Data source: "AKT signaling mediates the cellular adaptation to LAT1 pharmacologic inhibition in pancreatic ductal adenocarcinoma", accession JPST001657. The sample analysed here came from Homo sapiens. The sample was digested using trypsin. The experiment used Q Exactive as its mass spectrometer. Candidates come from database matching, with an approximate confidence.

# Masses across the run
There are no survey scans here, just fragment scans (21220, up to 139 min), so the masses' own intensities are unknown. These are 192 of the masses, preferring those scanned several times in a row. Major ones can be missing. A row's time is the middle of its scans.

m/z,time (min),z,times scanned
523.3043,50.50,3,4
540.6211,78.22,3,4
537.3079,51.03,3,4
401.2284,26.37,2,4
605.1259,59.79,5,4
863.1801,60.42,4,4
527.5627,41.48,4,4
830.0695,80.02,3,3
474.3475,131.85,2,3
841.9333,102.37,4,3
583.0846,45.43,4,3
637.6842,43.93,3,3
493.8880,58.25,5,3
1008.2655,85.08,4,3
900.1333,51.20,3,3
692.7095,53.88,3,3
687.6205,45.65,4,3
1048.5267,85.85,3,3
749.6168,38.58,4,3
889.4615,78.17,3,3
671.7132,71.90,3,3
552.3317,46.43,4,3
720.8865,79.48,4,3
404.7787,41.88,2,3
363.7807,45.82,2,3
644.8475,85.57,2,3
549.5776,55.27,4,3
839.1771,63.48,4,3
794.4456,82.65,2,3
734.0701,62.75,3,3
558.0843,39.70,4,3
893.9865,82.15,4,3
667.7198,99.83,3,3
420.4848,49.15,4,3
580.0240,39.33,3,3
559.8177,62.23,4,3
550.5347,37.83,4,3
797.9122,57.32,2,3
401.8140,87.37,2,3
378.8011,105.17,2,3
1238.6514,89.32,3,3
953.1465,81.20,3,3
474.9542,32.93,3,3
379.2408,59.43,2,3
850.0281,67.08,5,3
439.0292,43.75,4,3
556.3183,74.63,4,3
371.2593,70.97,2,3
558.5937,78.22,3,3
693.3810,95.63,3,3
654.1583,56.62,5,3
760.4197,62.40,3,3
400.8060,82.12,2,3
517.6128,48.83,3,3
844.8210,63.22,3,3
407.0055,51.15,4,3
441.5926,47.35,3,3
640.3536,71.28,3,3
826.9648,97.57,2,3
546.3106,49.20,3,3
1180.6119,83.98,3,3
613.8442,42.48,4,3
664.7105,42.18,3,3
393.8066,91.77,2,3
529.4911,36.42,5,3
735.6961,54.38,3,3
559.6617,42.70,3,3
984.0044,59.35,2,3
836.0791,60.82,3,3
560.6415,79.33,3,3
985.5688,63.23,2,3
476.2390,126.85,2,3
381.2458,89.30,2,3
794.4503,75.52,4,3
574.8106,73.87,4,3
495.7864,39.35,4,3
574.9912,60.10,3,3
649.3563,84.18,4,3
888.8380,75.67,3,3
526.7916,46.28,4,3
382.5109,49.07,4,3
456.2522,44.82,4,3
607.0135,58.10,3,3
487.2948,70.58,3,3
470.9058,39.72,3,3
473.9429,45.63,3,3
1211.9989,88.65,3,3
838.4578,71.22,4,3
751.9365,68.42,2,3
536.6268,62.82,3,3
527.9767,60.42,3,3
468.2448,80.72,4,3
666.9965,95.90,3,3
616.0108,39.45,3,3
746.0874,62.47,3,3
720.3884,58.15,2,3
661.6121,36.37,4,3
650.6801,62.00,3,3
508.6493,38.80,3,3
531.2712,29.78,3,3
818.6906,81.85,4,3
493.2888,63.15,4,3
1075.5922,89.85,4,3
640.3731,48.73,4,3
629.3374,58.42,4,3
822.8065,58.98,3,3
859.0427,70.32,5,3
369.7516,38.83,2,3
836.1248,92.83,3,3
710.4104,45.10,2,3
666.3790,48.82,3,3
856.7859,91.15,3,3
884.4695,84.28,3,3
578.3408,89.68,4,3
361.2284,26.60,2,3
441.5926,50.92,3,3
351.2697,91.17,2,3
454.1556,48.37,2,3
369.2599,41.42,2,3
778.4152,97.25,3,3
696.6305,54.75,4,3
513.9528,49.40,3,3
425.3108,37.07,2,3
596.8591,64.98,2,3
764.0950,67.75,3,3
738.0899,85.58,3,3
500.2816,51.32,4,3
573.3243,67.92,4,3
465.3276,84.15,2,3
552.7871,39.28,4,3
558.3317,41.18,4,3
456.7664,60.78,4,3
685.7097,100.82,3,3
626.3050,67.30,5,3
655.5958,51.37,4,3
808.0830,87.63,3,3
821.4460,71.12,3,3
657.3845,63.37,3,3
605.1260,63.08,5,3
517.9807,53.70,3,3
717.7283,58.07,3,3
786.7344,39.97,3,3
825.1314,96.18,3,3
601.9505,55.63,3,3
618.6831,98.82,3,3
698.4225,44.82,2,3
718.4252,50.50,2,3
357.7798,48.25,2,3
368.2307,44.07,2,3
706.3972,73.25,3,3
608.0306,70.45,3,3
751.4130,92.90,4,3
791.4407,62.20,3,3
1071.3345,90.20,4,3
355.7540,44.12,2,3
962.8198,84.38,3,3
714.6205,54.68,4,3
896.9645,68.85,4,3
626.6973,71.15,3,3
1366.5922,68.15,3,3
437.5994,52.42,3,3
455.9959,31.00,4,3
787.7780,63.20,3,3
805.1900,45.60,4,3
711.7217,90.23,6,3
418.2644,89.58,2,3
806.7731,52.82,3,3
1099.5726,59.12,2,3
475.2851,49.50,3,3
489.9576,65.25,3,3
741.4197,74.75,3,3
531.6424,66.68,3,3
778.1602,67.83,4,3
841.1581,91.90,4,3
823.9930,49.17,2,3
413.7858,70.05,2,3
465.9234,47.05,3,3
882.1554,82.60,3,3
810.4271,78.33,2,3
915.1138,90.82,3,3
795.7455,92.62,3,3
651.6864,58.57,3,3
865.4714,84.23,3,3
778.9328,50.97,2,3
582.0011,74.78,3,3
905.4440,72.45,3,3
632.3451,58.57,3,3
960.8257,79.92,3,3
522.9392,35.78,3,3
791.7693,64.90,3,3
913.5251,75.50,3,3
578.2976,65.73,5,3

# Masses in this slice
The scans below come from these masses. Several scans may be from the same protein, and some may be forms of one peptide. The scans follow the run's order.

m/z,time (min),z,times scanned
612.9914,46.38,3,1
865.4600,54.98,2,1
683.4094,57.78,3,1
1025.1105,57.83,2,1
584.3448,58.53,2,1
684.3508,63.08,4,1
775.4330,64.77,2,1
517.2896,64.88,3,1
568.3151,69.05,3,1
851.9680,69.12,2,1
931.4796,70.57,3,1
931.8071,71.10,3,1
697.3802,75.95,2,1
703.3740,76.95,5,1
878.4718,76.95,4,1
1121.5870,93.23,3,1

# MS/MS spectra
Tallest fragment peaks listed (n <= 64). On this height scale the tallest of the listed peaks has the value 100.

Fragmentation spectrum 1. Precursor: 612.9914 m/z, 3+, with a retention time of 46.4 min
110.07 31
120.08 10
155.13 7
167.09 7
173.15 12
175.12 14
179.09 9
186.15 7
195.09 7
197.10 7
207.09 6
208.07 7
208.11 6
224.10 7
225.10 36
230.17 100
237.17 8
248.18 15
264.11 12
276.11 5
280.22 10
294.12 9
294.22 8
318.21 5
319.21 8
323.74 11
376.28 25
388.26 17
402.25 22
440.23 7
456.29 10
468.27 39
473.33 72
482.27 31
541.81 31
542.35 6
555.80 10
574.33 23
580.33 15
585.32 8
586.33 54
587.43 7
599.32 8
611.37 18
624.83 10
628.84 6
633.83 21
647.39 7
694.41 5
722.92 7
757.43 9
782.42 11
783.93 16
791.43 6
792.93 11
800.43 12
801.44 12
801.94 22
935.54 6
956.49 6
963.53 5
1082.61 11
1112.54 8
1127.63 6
Likeliest peptide: [+229.1629]-K[+229.1629]SEC[+57.0215]FSS[+79.9663]PK[+229.1629] (confidence 98%)
Peak assignments:
230.17  cleaved tag
473.33  y2
482.27  b4^2
376.28  y1
402.25  b3^2
633.83  b7-H3PO4^2
580.33  prec-H3PO4^3
120.08  F immonium
555.80  b5^2
237.17  y2^2
599.32  b6^2
294.22  b1^2
587.43  b1
542.35  y3-H3PO4
935.54  a4
963.53  b4

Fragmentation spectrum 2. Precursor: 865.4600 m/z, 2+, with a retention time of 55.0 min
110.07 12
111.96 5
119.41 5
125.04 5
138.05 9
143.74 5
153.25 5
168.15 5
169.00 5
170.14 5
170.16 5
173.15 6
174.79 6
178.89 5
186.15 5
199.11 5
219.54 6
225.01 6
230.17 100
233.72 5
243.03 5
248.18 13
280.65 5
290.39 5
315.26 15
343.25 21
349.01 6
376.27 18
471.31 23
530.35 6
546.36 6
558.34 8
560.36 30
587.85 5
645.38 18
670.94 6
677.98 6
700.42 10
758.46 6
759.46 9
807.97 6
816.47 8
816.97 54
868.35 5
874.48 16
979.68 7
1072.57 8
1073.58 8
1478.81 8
Likeliest peptide: [+229.1629]-IQSSLSSAS[+79.9663]PSK[+229.1629] (confidence 90%)
Peak assignments:
230.17  cleaved tag
560.36  y3
471.31  b2
343.25  b1
645.38  b4
376.27  y1
874.48  y7-H3PO4
315.26  a1
700.42  y5-H3PO4
1073.58  b9-H3PO4 iso1
1072.57  b9-H3PO4
816.47  prec-H3PO4^2
558.34  b3
530.35  a3
758.46  b5

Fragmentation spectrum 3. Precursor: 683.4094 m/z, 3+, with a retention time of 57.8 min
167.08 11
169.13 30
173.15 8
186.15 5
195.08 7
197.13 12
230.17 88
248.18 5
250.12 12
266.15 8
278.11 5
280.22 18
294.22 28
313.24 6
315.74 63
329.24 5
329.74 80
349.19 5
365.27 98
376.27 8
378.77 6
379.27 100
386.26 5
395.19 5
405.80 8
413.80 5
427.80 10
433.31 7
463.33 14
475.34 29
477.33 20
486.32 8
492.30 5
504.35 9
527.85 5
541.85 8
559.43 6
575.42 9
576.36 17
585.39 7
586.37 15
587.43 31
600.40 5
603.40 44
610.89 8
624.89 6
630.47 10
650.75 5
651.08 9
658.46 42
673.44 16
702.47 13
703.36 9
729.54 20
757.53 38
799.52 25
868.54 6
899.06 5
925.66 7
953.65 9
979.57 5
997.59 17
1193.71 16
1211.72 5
Likeliest peptide: [+229.1629]-K[+229.1629]AVPVES[+79.9663]PVQK[+229.1629]V (confidence 99%)
Peak assignments:
379.27  b3^2
230.17  cleaved tag
329.74  b2^2
603.40  y3
658.46  b2
757.53  b3
587.43  b1
169.13  int(VP-CO)
475.34  y2
294.22  b1^2
799.52  y5
477.33  b5^2
729.54  a3
576.36  b7-H3PO4^2
997.59  y7-H3PO4
1193.71  y9-H3PO4
586.37  y3-NH3
702.47  y4
197.13  int(VP)
427.80  b4^2
630.47  a2
651.08  prec-H3PO4^3 iso1
953.65  b5
541.85  b6^2
486.32  int(QK[+229.1629])
585.39  y3-H2O
925.66  a5
559.43  a1
868.54  y6-H3PO4
624.89  b8-H3PO4^2
650.75  prec-H3PO4^3

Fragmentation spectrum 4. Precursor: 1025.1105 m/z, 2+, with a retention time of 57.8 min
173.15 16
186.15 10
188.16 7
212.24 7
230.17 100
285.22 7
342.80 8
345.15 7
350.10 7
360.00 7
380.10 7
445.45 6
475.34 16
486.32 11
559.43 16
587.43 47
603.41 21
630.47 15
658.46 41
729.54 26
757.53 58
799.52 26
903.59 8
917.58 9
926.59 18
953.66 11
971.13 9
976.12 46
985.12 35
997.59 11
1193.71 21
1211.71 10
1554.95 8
Likeliest peptide: [+229.1629]-K[+229.1629]AVPVES[+79.9663]PVQK[+229.1629]V at M+1 (confidence 99%)
Peak assignments:
230.17  cleaved tag
757.53  b3
587.43  b1
658.46  b2
729.54  a3
799.52  y5
1193.71  y9-H3PO4
603.41  y3
475.34  y2
559.43  a1
630.47  a2
953.66  b5
486.32  int(QK[+229.1629])
997.59  y7-H3PO4

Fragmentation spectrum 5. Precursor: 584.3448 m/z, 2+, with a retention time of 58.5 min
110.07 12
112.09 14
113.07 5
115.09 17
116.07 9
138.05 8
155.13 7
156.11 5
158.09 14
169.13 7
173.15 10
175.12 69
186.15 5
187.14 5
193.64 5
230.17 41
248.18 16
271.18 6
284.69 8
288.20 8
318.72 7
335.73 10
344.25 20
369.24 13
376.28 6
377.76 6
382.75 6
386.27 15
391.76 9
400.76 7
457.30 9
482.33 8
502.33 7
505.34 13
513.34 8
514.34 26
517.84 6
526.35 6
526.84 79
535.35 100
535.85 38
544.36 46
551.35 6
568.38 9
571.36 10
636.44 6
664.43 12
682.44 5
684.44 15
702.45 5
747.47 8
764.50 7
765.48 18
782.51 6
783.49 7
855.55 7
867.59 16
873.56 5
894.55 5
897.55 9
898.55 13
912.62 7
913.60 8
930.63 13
Likeliest peptide: [+229.1629]-RLS[+79.9663]LTLR (confidence 90%); [+229.1629]-RLSLT[+79.9663]LR (confidence 5%)
Positional isomers that this scan does not fully resolve.
Peak assignments, assuming the first:
535.35  prec-H3PO4^2
175.12  y1
230.17  cleaved tag
684.44  y6-H3PO4
386.27  b1
112.09  R-NH3 immonium
158.09  y1-NH3
571.36  y5-H3PO4
391.76  b5-H3PO4^2
568.38  b3-H3PO4
288.20  y2
482.33  b2-NH3
502.33  y4
782.51  b5-H3PO4
271.18  y2-NH3

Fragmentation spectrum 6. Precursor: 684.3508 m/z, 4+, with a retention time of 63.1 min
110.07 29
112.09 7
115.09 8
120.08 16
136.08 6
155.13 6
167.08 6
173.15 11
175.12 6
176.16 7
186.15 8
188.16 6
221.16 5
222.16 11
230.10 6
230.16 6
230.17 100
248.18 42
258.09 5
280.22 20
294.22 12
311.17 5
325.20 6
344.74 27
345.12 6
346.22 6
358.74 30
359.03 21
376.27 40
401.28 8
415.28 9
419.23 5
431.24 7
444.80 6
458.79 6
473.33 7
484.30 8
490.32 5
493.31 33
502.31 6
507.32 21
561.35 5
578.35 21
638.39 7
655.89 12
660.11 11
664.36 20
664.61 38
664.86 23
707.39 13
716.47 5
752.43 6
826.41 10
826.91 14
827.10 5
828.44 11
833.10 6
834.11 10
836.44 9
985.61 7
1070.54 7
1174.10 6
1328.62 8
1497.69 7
Likeliest peptide: [+229.1629]-K[+229.1629]EISS[+79.9663]PARPC[+57.0215]SFEEAMK[+229.1629] (confidence 95%)
Peak assignments:
230.17  cleaved tag
376.27  y1
493.31  b5-H3PO4^2
358.74  b2^2
578.35  y3
507.32  y2
120.08  F immonium
826.91  y12^2 iso1
707.39  y4
294.22  b1^2
826.41  y12^2
836.44  y5
415.28  b3^2
112.09  R-NH3 immonium
985.61  b5-H3PO4
1070.54  y7
345.12  int(PC[+57.0215]S)
458.79  b4^2
325.20  int(PAR)
716.47  b2

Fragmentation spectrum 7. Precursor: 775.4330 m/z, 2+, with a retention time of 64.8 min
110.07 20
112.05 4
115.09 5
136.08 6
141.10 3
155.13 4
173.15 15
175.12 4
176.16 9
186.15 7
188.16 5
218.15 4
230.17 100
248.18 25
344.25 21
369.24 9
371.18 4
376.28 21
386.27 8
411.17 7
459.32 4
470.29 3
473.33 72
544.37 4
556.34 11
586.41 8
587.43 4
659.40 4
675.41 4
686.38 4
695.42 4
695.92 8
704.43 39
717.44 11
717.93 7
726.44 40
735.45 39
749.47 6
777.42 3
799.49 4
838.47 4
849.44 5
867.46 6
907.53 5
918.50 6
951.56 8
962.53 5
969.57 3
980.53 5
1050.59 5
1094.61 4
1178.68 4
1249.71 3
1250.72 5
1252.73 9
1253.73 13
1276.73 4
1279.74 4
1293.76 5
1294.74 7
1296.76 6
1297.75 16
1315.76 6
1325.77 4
Likeliest peptide: [+229.1629]-RTS[+79.9663]FYLPK[+229.1629] (confidence 85%); [+229.1629]-RT[+79.9663]SFYLPK[+229.1629] (confidence 10%)
Positional isomers that this scan does not fully resolve.
Peak assignments, assuming the first:
230.17  cleaved tag
473.33  y2
726.44  prec-H3PO4^2
376.28  y1
556.34  b3-H3PO4
386.27  b1
586.41  y3
136.08  Y immonium
749.47  y4
459.32  a2
470.29  b2-NH3

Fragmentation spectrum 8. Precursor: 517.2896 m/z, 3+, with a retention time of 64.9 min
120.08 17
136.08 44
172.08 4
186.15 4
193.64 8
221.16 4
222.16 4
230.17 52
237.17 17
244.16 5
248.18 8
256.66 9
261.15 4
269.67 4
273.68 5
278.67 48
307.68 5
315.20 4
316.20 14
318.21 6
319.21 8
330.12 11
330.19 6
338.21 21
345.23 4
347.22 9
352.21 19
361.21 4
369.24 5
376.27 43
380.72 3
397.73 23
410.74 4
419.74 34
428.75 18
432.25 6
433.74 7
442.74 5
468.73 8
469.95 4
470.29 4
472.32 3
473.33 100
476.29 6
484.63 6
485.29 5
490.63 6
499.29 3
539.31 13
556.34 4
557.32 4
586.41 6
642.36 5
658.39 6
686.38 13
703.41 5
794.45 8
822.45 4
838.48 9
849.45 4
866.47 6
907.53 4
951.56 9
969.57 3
Same neutral mass as scan 7, in a different charge state and at about the same time. The peaks in common include that scan's y1, y2 and y3.
Likeliest peptide: [+229.1629]-RTS[+79.9663]FYLPK[+229.1629] (confidence 98%)
Peak assignments:
473.33  y2
230.17  cleaved tag
278.67  b3-H3PO4^2
136.08  Y immonium
376.27  y1
352.21  b4-H3PO4^2
237.17  y2^2
120.08  F immonium
193.64  b1^2
433.74  b5-H3PO4^2
866.47  b5-H3PO4
484.63  prec-H3PO4^3
586.41  y3
703.41  b4-H3PO4
244.16  b2^2
470.29  b2-NH3
556.34  b3-H3PO4

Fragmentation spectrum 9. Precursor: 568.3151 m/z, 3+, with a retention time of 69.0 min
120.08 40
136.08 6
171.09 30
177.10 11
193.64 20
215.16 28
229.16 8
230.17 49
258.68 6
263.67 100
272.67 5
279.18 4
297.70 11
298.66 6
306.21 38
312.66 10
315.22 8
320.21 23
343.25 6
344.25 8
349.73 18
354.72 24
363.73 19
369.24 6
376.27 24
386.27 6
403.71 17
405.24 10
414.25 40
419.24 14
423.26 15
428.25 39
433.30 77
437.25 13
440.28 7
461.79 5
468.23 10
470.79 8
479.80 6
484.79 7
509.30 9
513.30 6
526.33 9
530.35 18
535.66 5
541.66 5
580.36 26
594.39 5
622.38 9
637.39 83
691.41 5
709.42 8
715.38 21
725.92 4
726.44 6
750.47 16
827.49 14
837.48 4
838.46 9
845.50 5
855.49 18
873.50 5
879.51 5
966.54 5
Likeliest peptide: [+229.1629]-RAS[+79.9663]LSEIGFGK[+229.1629] (confidence 99%)
Peak assignments:
263.67  b3-H3PO4^2
637.39  y4
433.30  y2
230.17  cleaved tag
120.08  F immonium
428.25  b6-H3PO4^2
580.36  y3
376.27  y1
320.21  b4-H3PO4^2
193.64  b1^2
363.73  b5-H3PO4^2
855.49  b6-H3PO4
403.71  b5-H2O^2
750.47  y5
312.66  b3^2
468.23  b6-H2O^2
526.33  b3-H3PO4
229.16  b2^2
484.79  b7-H3PO4^2
440.28  b2-NH3
513.30  b8-H3PO4^2
726.44  b5-H3PO4
386.27  b1
966.54  y7
879.51  y6
535.66  prec-H3PO4^3

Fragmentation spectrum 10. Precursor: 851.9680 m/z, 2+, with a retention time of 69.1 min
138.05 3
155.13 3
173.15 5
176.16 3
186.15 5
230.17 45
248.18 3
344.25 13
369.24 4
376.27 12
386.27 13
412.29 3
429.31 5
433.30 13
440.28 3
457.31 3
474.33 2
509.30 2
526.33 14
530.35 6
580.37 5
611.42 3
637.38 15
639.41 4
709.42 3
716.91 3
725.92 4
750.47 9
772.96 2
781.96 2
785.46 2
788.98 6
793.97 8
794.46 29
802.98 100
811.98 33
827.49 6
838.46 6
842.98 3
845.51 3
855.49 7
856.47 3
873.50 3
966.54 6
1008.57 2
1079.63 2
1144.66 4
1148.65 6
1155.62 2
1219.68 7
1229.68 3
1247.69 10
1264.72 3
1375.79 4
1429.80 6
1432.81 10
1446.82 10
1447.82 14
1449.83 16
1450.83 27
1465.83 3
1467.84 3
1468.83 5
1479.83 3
Same neutral mass as scan 9, in a different charge state and at about the same time. The peaks in common include scan 9's b1, y1, y2, y3, y4, y5 and y7.
Likeliest peptide: [+229.1629]-RAS[+79.9663]LSEIGFGK[+229.1629] (confidence 99%)
Peak assignments:
802.98  prec-H3PO4^2
230.17  cleaved tag
637.38  y4
526.33  b3-H3PO4
433.30  y2
386.27  b1
376.27  y1
750.47  y5
855.49  b6-H3PO4
1219.68  y10-H3PO4
966.54  y7
1148.65  y9-H3PO4
580.37  y3
429.31  a2
639.41  b4-H3PO4
1229.68  b10-H3PO4
440.28  b2-NH3
457.31  b2
1079.63  y8

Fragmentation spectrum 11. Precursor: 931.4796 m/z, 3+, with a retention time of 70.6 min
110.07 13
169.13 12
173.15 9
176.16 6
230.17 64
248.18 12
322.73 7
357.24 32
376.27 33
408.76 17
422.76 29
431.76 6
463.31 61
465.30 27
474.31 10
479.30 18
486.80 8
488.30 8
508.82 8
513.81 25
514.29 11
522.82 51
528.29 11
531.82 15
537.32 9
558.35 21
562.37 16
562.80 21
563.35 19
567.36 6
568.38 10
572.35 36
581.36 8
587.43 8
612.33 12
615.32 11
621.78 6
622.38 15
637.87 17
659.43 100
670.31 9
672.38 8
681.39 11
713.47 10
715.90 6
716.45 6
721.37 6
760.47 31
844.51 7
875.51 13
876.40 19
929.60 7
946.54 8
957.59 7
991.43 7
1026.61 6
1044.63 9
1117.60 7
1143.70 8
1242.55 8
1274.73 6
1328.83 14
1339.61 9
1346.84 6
Likeliest peptide: [+229.1629]-K[+229.1629]GS[+79.9663]MISVMSSEGNADTPVSK[+229.1629] (confidence 99%)
Peak assignments:
659.43  y4
230.17  cleaved tag
463.31  y2
522.82  b6-H3PO4^2
572.35  b7-H3PO4^2
376.27  y1
357.24  b3-H3PO4^2
760.47  y5
422.76  b4-H3PO4^2
562.80  b6-H2O^2
479.30  b5-H3PO4^2
637.87  b8-H3PO4^2
562.37  y3
875.51  y6
612.33  b7-H2O^2
528.29  b5^2
681.39  b9-H3PO4^2
713.47  b3-H3PO4
1044.63  b6-H3PO4
946.54  y7
1143.70  b7-H3PO4
587.43  b1
1117.60  y9
844.51  b4-H3PO4
957.59  b5-H3PO4
322.73  b2^2
1274.73  b8-H3PO4
721.37  b9-H2O^2

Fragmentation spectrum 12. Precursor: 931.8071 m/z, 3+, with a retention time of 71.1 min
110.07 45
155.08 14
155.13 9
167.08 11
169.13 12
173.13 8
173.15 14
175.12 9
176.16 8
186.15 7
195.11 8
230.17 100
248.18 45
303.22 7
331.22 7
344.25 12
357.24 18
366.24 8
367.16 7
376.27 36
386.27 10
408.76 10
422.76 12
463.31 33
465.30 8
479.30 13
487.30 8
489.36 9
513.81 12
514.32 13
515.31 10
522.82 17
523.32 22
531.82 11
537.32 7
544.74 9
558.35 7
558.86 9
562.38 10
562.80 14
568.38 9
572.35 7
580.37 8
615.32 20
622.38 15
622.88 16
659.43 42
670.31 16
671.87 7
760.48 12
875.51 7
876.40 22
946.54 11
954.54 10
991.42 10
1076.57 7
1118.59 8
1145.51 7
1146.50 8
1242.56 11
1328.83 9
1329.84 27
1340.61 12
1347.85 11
Likeliest peptide: [+229.1629]-K[+229.1629]GS[+79.9663]MISVMSSEGNADTPVSK[+229.1629] at M+1 (confidence 98%)
Peak assignments:
230.17  cleaved tag
659.43  y4
376.27  y1
463.31  y2
523.32  b6-H3PO4^2 iso1
357.24  b3-H3PO4^2
522.82  b6-H3PO4^2
562.80  b6-H2O^2
479.30  b5-H3PO4^2
422.76  b4-H3PO4^2
760.48  y5
946.54  y7
562.38  y3
572.35  b7-H3PO4^2
875.51  y6

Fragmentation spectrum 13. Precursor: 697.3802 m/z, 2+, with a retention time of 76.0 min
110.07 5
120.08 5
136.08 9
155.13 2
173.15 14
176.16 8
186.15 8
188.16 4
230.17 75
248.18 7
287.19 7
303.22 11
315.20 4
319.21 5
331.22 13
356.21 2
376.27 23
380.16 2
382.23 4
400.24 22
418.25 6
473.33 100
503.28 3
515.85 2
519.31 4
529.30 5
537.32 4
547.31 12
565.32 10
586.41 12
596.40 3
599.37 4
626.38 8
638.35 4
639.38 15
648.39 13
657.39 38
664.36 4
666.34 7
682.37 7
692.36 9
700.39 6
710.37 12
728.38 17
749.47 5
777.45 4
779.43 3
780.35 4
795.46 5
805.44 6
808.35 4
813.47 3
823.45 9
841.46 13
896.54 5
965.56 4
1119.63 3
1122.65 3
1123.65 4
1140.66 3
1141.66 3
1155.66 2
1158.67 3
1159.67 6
Relative to scan 8, this peptide measures about 156.10 Da lighter. Shared peaks include that scan's y1, y2 and y3.
Likeliest peptide: [+229.1629]-TS[+79.9663]FYLPK[+229.1629] (confidence 99%)
Peak assignments:
473.33  y2
230.17  cleaved tag
376.27  y1
400.24  b2-H3PO4
331.22  b1
648.39  prec-H3PO4^2
710.37  b4-H3PO4
586.41  y3
547.31  b3-H3PO4
303.22  a1
823.45  b5-H3PO4
136.08  Y immonium
749.47  y4
896.54  y5
120.08  F immonium
965.56  y6-H3PO4
808.35  b4
780.35  a4

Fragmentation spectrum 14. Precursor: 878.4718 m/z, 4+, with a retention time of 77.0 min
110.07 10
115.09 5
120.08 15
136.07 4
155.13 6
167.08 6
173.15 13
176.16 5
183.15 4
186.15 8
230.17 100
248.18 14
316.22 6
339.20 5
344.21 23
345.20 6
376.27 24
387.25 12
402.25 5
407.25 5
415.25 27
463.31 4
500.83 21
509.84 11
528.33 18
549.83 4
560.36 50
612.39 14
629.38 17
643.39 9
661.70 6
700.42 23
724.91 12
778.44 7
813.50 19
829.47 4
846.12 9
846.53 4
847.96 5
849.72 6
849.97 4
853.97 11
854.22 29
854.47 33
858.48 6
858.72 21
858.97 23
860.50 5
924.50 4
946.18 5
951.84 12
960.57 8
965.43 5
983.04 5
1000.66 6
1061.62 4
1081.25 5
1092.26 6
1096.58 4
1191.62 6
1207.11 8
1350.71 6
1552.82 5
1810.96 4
Likeliest peptide: [+229.1629]-NALTALFTSSGRPPSQPNTQDK[+229.1629]T[+79.9663]PSK[+229.1629] (confidence 99%)
Peak assignments:
230.17  cleaved tag
560.36  y3
854.47  prec-H3PO4^4 iso2
854.22  prec-H3PO4^4 iso1
415.25  b2
376.27  y1
344.21  b1
700.42  b5
500.83  y5-H3PO4^2
813.50  b6
528.33  b3
629.38  b4
120.08  F immonium
387.25  a2
724.91  b12^2
853.97  prec-H3PO4^4
643.39  y4-H3PO4
960.57  b7
1207.11  b21^2
778.44  y10-H3PO4^2
1000.66  y5-H3PO4
316.22  a1
983.04  y14-H3PO4^2
463.31  y2
1061.62  b8

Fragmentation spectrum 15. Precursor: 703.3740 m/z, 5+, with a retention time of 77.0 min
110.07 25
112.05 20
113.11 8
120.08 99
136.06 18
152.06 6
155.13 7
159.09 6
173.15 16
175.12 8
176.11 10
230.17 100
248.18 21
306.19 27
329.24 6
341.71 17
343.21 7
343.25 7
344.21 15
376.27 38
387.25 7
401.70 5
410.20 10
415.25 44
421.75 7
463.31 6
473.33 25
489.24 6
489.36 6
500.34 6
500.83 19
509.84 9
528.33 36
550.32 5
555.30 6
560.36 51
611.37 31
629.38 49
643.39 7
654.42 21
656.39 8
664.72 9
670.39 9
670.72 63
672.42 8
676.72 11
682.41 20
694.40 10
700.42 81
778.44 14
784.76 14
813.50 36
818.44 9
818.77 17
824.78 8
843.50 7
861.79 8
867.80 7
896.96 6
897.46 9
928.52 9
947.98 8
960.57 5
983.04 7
Likeliest peptide: [+229.1629]-NALTALFTSSGRPPSQPNTQDK[+229.1629]T[+79.9663]PSK[+229.1629] at M+2 (confidence 90%)
Peak assignments:
230.17  cleaved tag
120.08  F immonium
700.42  b5
560.36  y3
629.38  b4
415.25  b2
376.27  y1
528.33  b3
813.50  b6
611.37  b4-H2O
682.41  b5-H2O
500.83  y5-H3PO4^2
344.21  b1
778.44  y10-H3PO4^2
410.20  int(PPSQ)
672.42  a5
387.25  a2
643.39  y4-H3PO4
983.04  y14-H3PO4^2
500.34  a3
463.31  y2
960.57  b7

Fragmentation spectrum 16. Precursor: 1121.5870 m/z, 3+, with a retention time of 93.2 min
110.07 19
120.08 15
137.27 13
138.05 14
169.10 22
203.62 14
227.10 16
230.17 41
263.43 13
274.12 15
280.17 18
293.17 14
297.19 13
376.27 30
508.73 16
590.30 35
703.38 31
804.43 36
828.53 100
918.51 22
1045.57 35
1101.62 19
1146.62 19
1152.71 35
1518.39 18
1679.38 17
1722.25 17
Likeliest peptide: [+229.1629]-DGSTLTLQTPSS[+79.9663]PILC[+57.0215]TQPAGVPEILK[+229.1629] at M+1 (confidence 55%); [+229.1629]-DGSTLTLQTPS[+79.9663]SPILC[+57.0215]TQPAGVPEILK[+229.1629] at M+1 (confidence 15%); [+229.1629]-DGSTLTLQTPSSPILC[+57.0215]T[+79.9663]QPAGVPEILK[+229.1629] at M+1 (confidence 10%); [+229.1629]-DGSTLTLQTPS[+79.9663]SPILC[+57.0215]TQ[+0.9840]PAGVPEILK[+229.1629] (confidence 5%)
Peak assignments, assuming the first:
828.53  y5
230.17  cleaved tag
804.43  b6
590.30  b4
1045.57  b8
1152.71  y9
703.38  b5
376.27  y1
169.10  int(PA)
1146.62  b9
227.10  int(PE)
274.12  int(LC[+57.0215])

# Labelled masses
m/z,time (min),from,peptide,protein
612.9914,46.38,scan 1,[+229.1629]-K[+229.1629]SEC[+57.0215]FSS[+79.9663]PK[+229.1629],OBI1
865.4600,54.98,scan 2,[+229.1629]-IQSSLSSAS[+79.9663]PSK[+229.1629],OBI1
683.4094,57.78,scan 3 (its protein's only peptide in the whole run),[+229.1629]-K[+229.1629]AVPVES[+79.9663]PVQK[+229.1629]V,SLC35B2 (rests on one peptide)
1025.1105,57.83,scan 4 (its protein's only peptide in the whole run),[+229.1629]-K[+229.1629]AVPVES[+79.9663]PVQK[+229.1629]V at M+1,SLC35B2 (rests on one peptide)
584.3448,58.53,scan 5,[+229.1629]-RLS[+79.9663]LTLR (site uncertain),CDK17
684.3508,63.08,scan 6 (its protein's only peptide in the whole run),[+229.1629]-K[+229.1629]EISS[+79.9663]PARPC[+57.0215]SFEEAMK[+229.1629],NFAT5 (rests on one peptide)
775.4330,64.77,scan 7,[+229.1629]-RTS[+79.9663]FYLPK[+229.1629] (site uncertain),RASSF1
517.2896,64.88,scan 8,[+229.1629]-RTS[+79.9663]FYLPK[+229.1629],RASSF1
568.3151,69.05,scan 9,[+229.1629]-RAS[+79.9663]LSEIGFGK[+229.1629],CDK17
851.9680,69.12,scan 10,[+229.1629]-RAS[+79.9663]LSEIGFGK[+229.1629],CDK17
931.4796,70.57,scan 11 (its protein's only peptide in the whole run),[+229.1629]-K[+229.1629]GS[+79.9663]MISVMSSEGNADTPVSK[+229.1629],NF1 (rests on one peptide)
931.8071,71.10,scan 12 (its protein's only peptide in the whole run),[+229.1629]-K[+229.1629]GS[+79.9663]MISVMSSEGNADTPVSK[+229.1629] at M+1,NF1 (rests on one peptide)
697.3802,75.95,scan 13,[+229.1629]-TS[+79.9663]FYLPK[+229.1629],RASSF1
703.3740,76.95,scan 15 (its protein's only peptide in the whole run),[+229.1629]-NALTALFTSSGRPPSQPNTQDK[+229.1629]T[+79.9663]PSK[+229.1629] at M+2,CIZ1 (rests on one peptide)
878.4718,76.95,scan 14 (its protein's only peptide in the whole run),[+229.1629]-NALTALFTSSGRPPSQPNTQDK[+229.1629]T[+79.9663]PSK[+229.1629],CIZ1 (rests on one peptide)
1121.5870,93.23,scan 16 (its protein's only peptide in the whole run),[+229.1629]-DGSTLTLQTPSS[+79.9663]PILC[+57.0215]TQPAGVPEILK[+229.1629] at M+1 (modification uncertain),NFAT5 (rests on one peptide)

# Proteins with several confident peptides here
- Scans 1 and 2: 2 peptides of ORC ubiquitin ligase 1 (OBI1, Q5W0B1). These scans cover residues 455-463 and 711-722 of its 726 residues.
- Scans 5, 9 and 10: 2 peptides of Cyclin-dependent kinase 17 (CDK17, Q00537). These scans cover residues 7-13 and 178-188 of its 523 residues.
- Scans 6 and 16: 2 peptides of Nuclear factor of activated T-cells 5 (NFAT5, O94916). These scans cover residues 423-449 and 557-573 of its 1531 residues.
- Scans 7, 8 and 13: 2 peptides of Ras association domain-containing protein 1 (RASSF1, Q9NS23). These scans cover residues 205-212 of its 344 residues.